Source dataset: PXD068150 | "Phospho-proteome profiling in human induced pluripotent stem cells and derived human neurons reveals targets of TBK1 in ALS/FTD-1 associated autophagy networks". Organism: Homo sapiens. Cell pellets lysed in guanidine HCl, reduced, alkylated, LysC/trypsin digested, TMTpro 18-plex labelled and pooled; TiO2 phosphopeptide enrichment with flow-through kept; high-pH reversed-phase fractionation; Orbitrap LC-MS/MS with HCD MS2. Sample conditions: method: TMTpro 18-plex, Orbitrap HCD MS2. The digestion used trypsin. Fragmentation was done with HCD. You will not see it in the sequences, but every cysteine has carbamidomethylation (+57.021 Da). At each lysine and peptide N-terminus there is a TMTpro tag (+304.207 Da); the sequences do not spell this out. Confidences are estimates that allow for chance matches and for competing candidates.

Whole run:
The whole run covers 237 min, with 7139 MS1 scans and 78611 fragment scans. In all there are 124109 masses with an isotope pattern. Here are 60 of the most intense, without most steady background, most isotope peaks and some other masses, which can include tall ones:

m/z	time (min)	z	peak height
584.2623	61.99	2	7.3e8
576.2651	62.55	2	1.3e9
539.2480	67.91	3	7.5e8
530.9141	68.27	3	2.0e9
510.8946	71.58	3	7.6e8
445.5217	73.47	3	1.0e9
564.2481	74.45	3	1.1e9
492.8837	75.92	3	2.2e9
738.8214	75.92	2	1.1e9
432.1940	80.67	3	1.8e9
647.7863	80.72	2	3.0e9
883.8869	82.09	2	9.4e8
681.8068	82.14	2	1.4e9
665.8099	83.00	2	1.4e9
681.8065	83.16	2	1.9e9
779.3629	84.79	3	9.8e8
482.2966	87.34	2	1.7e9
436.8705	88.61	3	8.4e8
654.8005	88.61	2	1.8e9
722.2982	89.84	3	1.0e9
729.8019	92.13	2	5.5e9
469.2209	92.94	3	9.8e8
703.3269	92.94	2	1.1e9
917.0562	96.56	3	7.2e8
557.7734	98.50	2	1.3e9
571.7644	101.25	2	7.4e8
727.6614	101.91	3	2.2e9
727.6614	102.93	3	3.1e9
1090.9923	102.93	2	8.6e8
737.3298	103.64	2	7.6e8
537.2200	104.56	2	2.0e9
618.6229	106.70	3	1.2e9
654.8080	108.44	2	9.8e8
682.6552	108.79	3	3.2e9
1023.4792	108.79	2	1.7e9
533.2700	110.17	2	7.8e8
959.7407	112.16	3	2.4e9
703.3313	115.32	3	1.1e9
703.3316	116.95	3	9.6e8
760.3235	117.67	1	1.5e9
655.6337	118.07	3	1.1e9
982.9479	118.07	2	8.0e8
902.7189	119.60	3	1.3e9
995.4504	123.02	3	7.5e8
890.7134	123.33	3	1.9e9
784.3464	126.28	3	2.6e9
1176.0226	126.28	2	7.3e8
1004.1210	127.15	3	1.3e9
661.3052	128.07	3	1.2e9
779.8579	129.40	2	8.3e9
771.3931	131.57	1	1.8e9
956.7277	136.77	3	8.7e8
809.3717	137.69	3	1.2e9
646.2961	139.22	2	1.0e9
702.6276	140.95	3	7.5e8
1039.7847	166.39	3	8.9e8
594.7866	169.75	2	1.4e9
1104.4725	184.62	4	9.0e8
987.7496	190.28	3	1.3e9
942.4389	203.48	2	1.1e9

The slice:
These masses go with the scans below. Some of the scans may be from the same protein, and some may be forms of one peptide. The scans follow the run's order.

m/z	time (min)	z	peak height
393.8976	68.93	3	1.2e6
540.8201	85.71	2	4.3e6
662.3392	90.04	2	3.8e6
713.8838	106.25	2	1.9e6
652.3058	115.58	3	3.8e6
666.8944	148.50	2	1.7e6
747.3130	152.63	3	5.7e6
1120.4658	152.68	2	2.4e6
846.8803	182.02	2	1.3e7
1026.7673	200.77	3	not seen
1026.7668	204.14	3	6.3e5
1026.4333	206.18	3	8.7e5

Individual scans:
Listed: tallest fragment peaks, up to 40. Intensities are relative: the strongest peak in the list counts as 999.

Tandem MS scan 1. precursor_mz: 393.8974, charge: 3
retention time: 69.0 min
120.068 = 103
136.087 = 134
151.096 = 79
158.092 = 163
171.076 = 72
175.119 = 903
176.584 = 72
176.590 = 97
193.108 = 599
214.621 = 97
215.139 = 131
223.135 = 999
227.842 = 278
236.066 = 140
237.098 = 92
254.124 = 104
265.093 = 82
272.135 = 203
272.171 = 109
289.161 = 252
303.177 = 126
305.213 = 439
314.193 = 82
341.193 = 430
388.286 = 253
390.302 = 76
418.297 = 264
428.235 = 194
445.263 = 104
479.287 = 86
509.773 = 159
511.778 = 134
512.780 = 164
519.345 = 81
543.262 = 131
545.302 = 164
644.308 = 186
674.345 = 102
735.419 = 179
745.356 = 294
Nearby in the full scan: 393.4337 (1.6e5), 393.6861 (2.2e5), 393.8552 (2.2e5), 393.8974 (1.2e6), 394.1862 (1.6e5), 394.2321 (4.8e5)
Sequence: LTTDNRR (60%)
Peak assignments:
  175.119 y1+
  445.263 y3+
  223.135 y3++
  418.297 b1+
  519.345 b2+
  735.419 b4+
  158.092 y1-NH3+
  314.193 y2-NH3+
  428.235 y3-NH3+
  214.621 y3-NH3++
  543.262 y4-NH3+
  272.135 y4-NH3++
  644.308 y5-NH3+
  745.356 y6-NH3+
  390.302 a1+
  305.213 whole tag

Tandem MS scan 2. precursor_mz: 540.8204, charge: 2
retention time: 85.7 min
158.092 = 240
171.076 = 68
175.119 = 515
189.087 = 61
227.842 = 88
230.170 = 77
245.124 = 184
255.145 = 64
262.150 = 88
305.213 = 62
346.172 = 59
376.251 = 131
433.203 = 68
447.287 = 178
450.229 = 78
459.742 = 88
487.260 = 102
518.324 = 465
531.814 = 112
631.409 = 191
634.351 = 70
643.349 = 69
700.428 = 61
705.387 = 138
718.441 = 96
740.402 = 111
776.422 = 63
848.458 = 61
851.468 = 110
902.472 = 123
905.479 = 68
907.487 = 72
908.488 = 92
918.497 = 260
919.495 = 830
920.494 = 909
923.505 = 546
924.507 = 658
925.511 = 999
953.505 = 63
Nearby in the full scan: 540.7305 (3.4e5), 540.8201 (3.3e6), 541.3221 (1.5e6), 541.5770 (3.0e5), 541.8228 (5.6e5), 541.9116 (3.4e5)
Sequence: AAAISTSR (99%)
Peak assignments:
  175.119 y1+
  262.150 y2+
  450.229 y4+
  634.351 y6+
  705.387 y7+
  376.251 b1+
  447.287 b2+
  518.324 b3+
  631.409 b4+
  718.441 b5+
  158.092 y1-NH3+
  245.124 y2-NH3+
  346.172 y3-NH3+
  433.203 y4-NH3+
  700.428 b5-H2O+
  531.814 p-H2O++
  305.213 whole tag

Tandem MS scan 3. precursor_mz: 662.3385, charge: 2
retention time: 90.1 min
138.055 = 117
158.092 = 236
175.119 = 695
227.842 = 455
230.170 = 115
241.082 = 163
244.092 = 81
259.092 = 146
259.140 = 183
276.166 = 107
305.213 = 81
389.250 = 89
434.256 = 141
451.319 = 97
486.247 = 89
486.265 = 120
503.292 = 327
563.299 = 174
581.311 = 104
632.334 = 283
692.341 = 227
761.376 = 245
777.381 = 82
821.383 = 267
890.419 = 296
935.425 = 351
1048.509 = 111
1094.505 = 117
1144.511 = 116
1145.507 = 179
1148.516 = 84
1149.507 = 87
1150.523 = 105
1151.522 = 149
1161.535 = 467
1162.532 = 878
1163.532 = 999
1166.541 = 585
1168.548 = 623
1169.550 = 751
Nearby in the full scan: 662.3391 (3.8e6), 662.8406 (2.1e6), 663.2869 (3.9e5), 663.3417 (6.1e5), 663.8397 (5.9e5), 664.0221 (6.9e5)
Sequence: EEEENLTR (99%)
Peak assignments:
  175.119 y1+
  276.166 y2+
  389.250 y3+
  503.292 y4+
  632.334 y5+
  761.376 y6+
  890.419 y7+
  434.256 b1+
  563.299 b2+
  692.341 b3+
  821.383 b4+
  935.425 b5+
  1048.509 b6+
  158.092 y1-NH3+
  259.140 y2-NH3+
  486.265 y4-NH3+
  305.213 whole tag

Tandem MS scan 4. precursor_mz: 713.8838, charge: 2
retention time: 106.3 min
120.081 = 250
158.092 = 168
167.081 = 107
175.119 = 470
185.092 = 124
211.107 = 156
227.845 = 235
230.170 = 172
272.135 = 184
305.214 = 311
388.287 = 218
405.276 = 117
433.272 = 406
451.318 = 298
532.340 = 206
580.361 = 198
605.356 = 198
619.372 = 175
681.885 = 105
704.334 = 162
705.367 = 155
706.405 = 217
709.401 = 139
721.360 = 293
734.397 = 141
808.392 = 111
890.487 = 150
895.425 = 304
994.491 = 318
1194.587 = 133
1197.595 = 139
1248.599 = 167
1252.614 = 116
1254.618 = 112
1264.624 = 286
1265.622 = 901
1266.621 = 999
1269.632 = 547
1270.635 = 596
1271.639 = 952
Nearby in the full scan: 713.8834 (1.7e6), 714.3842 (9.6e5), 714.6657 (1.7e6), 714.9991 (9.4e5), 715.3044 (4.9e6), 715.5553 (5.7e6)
Sequence: QVSSPSFTNR (99%)
Peak assignments:
  175.119 y1+
  721.360 y6+
  808.392 y7+
  895.425 y8+
  994.491 y9+
  433.272 b1+
  532.340 b2+
  619.372 b3+
  706.405 b4+
  890.487 b6+
  158.092 y1-NH3+
  272.135 y2-NH3+
  704.334 y6-NH3+
  405.276 a1+
  705.367 p-NH3++
  120.081 imm(F)
  305.214 whole tag

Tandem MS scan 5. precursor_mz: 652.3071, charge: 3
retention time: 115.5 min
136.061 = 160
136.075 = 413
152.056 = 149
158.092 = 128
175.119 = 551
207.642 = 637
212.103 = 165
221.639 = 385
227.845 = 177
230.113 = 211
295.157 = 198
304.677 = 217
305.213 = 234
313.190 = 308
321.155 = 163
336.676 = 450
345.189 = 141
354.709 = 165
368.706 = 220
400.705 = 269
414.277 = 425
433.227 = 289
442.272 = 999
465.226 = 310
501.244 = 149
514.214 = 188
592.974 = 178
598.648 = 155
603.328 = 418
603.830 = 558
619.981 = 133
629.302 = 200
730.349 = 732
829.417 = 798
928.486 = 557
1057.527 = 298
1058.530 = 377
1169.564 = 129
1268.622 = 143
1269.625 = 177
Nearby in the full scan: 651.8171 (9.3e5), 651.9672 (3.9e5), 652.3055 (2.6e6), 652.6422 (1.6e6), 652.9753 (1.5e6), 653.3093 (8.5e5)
Sequence: HM(+15.99)T(+79.97)QEVVTQYYR (99%)
Peak assignments:
  175.119 y1+
  501.244 y3+
  629.302 y4+
  730.349 y5+
  829.417 y6+
  928.486 y7+
  1057.527 y8+
  442.272 b1+
  221.639 b1++
  295.157 b2++
  514.214 b5++
  158.092 y1-NH3+
  321.155 y2-NH3+
  1268.622 y10-H3PO4+
  336.676 b3-H3PO4++
  400.705 b4-H3PO4++
  465.226 b5-H3PO4++
  414.277 a1+
  212.103 int. TQ-H2O
  230.113 int. TQ
  136.075 imm(Y)
  305.213 whole tag
  1058.530 y8+ iso1
  1269.625 y10-H3PO4+ iso1

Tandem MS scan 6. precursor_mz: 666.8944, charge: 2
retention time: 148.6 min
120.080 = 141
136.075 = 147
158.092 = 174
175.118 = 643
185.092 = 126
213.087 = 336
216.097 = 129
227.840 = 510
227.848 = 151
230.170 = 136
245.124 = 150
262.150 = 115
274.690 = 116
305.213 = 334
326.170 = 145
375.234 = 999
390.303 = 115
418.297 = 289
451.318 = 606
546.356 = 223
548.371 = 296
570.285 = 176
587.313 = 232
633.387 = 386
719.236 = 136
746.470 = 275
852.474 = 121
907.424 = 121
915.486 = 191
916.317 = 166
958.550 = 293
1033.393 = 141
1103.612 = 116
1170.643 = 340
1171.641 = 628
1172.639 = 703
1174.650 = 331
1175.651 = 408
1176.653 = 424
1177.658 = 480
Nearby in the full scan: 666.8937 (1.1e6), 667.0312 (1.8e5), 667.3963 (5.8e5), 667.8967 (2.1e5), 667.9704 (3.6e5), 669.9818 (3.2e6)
Sequence: IQSLPDLSR (99%)
Peak assignments:
  175.118 y1+
  262.150 y2+
  375.234 y3+
  587.313 y5+
  915.486 y8+
  418.297 b1+
  546.356 b2+
  633.387 b3+
  746.470 b4+
  958.550 b6+
  158.092 y1-NH3+
  245.124 y2-NH3+
  570.285 y5-NH3+
  390.303 a1+
  326.170 int. LPD
  305.213 whole tag

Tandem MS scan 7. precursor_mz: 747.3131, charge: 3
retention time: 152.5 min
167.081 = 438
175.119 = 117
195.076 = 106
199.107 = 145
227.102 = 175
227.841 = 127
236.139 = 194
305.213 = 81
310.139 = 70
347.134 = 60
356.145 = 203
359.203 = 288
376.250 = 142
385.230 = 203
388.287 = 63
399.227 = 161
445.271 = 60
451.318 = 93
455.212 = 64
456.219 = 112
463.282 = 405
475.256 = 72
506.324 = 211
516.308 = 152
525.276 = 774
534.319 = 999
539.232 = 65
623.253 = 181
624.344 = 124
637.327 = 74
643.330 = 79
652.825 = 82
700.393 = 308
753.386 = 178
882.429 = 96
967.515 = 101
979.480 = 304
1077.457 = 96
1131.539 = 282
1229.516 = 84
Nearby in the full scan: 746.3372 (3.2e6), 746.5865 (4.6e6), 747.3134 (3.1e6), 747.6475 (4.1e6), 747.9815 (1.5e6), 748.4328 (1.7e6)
Sequence: ASAPS(+79.97)PST(+79.97)PEEVPS(+79.97)PSR (75%) / ASAPS(+79.97)PS(+79.97)TPEEVPS(+79.97)PSR (20%)
Peak assignments (first sequence):
  175.119 y1+
  359.203 y3+
  623.253 y5+
  1077.457 y9+
  539.232 y9++
  376.250 b1+
  463.282 b2+
  534.319 b3+
  525.276 y5-H3PO4+
  624.344 y6-H3PO4+
  753.386 y7-H3PO4+
  882.429 y8-H3PO4+
  979.480 y9-H3PO4+
  445.271 b2-H2O+
  516.308 b3-H2O+
  700.393 b5-H3PO4+
  506.324 a3+
  199.107 int. PE-CO
  227.102 int. PE
  356.145 int. PEE
  455.212 int. PEEV
  305.213 whole tag

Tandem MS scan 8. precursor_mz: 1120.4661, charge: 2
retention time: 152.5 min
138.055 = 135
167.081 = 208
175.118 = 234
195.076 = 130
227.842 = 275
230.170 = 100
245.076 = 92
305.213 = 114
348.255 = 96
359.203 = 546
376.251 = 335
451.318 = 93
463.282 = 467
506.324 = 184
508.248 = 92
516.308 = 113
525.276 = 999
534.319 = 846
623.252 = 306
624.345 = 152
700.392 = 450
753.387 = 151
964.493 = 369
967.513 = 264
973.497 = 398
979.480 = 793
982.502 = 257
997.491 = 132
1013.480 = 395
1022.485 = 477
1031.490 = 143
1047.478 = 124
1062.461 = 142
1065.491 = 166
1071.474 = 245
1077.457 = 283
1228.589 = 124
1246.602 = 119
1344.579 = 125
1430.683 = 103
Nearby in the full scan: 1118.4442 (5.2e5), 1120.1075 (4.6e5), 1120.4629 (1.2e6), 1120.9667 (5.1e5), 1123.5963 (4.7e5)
Sequence: ASAPS(+79.97)PST(+79.97)PEEVPS(+79.97)PSR (85%) / ASAPS(+79.97)PS(+79.97)TPEEVPS(+79.97)PSR (10%)
Peak assignments (first sequence):
  175.118 y1+
  359.203 y3+
  623.252 y5+
  1077.457 y9+
  376.251 b1+
  463.282 b2+
  534.319 b3+
  525.276 y5-H3PO4+
  624.345 y6-H3PO4+
  753.387 y7-H3PO4+
  979.480 y9-H3PO4+
  1344.579 y12-H3PO4+
  516.308 b3-H2O+
  700.392 b5-H3PO4+
  1065.491 b8-H3PO4+
  348.255 a1+
  506.324 a3+
  1071.474 p-H3PO4++
  305.213 whole tag

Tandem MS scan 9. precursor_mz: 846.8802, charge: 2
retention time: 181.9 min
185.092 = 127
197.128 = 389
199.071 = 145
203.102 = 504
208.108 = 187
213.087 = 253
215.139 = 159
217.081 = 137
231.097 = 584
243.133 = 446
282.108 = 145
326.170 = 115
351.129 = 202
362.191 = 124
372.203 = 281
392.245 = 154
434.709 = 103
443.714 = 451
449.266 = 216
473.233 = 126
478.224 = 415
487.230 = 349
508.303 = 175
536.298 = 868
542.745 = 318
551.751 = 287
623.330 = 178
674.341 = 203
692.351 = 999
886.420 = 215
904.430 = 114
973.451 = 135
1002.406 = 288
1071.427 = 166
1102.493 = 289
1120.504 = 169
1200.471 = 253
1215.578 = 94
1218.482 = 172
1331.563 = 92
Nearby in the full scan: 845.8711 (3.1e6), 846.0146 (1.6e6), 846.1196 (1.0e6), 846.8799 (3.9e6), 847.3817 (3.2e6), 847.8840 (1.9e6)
Sequence: SGSSS(+79.97)PDSEITEL (98%)
Peak assignments:
  362.191 y3+
  392.245 b1+
  449.266 b2+
  536.298 b3+
  623.330 b4+
  1002.406 b7+
  1218.482 b9+
  1331.563 b10+
  243.133 y2-H2O+
  692.351 b5-H3PO4+
  904.430 b7-H3PO4+
  1071.427 b8-H2O+
  1120.504 b9-H3PO4+
  1200.471 b9-H2O+
  508.303 a3+
  185.092 int. PD-CO
  197.128 int. IT-H2O
  199.071 int. SE-H2O
  203.102 int. TE-CO
  213.087 int. PD
  215.139 int. IT
  217.081 int. SE
  231.097 int. TE

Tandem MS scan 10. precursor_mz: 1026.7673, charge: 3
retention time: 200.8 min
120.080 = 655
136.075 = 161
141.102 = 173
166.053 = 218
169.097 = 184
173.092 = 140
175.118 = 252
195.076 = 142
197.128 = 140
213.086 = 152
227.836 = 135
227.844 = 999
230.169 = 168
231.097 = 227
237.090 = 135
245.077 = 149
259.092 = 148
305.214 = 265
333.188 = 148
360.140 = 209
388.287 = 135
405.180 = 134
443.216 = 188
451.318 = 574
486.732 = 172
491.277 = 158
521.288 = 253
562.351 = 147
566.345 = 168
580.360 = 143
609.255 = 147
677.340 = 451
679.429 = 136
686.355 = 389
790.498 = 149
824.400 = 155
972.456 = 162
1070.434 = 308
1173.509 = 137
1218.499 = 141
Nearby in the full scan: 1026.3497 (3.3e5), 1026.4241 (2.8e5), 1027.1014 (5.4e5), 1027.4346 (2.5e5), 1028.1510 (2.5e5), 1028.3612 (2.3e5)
Sequence: ESSS(+79.97)PESFITEEVDESSS(+79.97)PQQGTR picked at isotope +1 (35%) / ESS(+79.97)SPESFITEEVDESSS(+79.97)PQQGTR picked at isotope +1 (15%) / ESSS(+79.97)PESFITEEVDES(+79.97)SSPQQGTR picked at isotope +1 (10%) / ESSS(+79.97)PESFITEEVDESS(+79.97)SPQQGTR picked at isotope +1 (5%)
Peak assignments (first sequence):
  175.118 y1+
  333.188 y3+
  686.355 y6+
  521.288 b2+
  1173.509 y11-H3PO4+
  677.340 b4-H3PO4+
  1070.434 b7-H2O+
  360.140 int. TEE
  120.080 imm(F)
  305.214 whole tag

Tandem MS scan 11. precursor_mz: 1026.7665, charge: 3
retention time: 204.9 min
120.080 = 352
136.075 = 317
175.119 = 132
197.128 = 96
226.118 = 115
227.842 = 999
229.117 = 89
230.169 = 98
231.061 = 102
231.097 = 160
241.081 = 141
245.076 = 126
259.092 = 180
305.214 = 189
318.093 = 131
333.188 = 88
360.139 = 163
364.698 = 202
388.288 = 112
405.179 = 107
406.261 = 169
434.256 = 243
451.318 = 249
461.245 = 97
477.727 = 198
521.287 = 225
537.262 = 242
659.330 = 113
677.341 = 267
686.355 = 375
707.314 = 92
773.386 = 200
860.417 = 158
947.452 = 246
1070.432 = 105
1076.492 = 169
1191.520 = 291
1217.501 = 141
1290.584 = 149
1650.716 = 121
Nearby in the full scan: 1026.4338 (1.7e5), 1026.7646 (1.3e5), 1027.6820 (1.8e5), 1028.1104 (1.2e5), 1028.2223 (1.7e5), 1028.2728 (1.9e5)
Sequence: ESSS(+79.97)PES(+79.97)FITEEVDESSSPQQGTR picked at isotope +1 (60%) / ESS(+79.97)SPES(+79.97)FITEEVDESSSPQQGTR picked at isotope +1 (25%) / ESSS(+79.97)PESFIT(+79.97)EEVDESSSPQQGTR picked at isotope +1 (5%)
Peak assignments (first sequence):
  175.119 y1+
  333.188 y3+
  461.245 y4+
  686.355 y6+
  773.386 y7+
  860.417 y8+
  947.452 y9+
  1076.492 y10+
  1191.520 y11+
  1290.584 y12+
  434.256 b1+
  521.287 b2+
  677.341 b4-H3PO4+
  1070.432 b7-H3PO4+
  1217.501 b8-H3PO4+
  406.261 a1+
  226.118 int. PQ
  229.117 int. EV
  231.097 int. TE
  241.081 int. EE-H2O
  245.076 int. DE
  259.092 int. EE
  360.139 int. TEE
  120.080 imm(F)
  305.214 whole tag

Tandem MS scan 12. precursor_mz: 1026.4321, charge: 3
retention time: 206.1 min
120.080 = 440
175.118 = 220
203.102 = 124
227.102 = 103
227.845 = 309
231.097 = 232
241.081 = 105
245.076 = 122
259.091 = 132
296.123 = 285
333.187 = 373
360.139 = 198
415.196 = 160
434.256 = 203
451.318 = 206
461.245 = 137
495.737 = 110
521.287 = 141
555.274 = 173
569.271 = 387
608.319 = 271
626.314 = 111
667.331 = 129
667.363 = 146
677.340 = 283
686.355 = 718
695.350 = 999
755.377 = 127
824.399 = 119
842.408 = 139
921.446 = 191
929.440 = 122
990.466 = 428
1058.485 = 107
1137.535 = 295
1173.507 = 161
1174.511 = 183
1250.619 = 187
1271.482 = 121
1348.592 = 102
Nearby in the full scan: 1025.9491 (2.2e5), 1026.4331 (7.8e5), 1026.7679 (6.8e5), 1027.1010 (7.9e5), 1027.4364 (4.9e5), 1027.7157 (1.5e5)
Sequence: ESSSPES(+79.97)FITEEVDESSS(+79.97)PQQGTR (98%)
Peak assignments:
  175.118 y1+
  333.187 y3+
  461.245 y4+
  686.355 y6+
  1271.482 y11+
  434.256 b1+
  521.287 b2+
  608.319 b3+
  695.350 b4+
  921.446 b6+
  1348.592 b9+
  755.377 y7-H3PO4+
  842.408 y8-H3PO4+
  929.440 y9-H3PO4+
  1058.485 y10-H3PO4+
  1173.507 y11-H3PO4+
  677.340 b4-H2O+
  990.466 b7-H3PO4+
  1137.535 b8-H3PO4+
  1250.619 b9-H3PO4+
  203.102 int. TE-CO
  227.102 int. PE
  231.097 int. TE
  241.081 int. EE-H2O
  245.076 int. DE
  259.091 int. EE
  360.139 int. TEE
  120.080 imm(F)
  1174.511 y11-H3PO4+ iso1

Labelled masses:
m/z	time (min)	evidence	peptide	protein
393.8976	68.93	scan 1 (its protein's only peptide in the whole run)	LTTDNRR (uncertain)	STK10, if the peptide is right (rests on one peptide)
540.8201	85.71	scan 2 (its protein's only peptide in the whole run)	AAAISTSR	SDAD1 (rests on one peptide)
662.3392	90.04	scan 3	EEEENLTR	LUZP1 (or a close relative)
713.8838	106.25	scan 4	QVSSPSFTNR	LUZP1
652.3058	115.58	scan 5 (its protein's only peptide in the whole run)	HM(+15.99)T(+79.97)QEVVTQYYR	NLK (rests on one peptide)
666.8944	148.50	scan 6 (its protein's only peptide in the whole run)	IQSLPDLSR	RPRD1A (rests on one peptide)
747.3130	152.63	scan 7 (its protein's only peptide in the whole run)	ASAPS(+79.97)PST(+79.97)PEEVPS(+79.97)PSR (site uncertain)	ZKSCAN2 (rests on one peptide)
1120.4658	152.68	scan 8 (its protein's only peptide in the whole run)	ASAPS(+79.97)PST(+79.97)PEEVPS(+79.97)PSR (site uncertain)	ZKSCAN2 (rests on one peptide)
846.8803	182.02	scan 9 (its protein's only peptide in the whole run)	SGSSS(+79.97)PDSEITEL	CTPS1 (rests on one peptide)
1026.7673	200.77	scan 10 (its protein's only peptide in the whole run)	ESSS(+79.97)PESFITEEVDESSS(+79.97)PQQGTR picked at isotope +1 (only a guess)	MGRN1, if the peptide is right (rests on one peptide)
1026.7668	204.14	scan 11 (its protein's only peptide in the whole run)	ESSS(+79.97)PES(+79.97)FITEEVDESSSPQQGTR picked at isotope +1 (site uncertain)	MGRN1 (rests on one peptide)
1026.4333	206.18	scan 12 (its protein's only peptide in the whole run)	ESSSPES(+79.97)FITEEVDESSS(+79.97)PQQGTR	MGRN1 (rests on one peptide)

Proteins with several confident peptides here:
- Scans 3 and 4: 2 peptides of Leucine zipper protein 1 (LUZP1, Q86V48). These scans cover residues 97-104 and 420-429 of its 1076 residues. 1 of the peptides could also come from a close relative.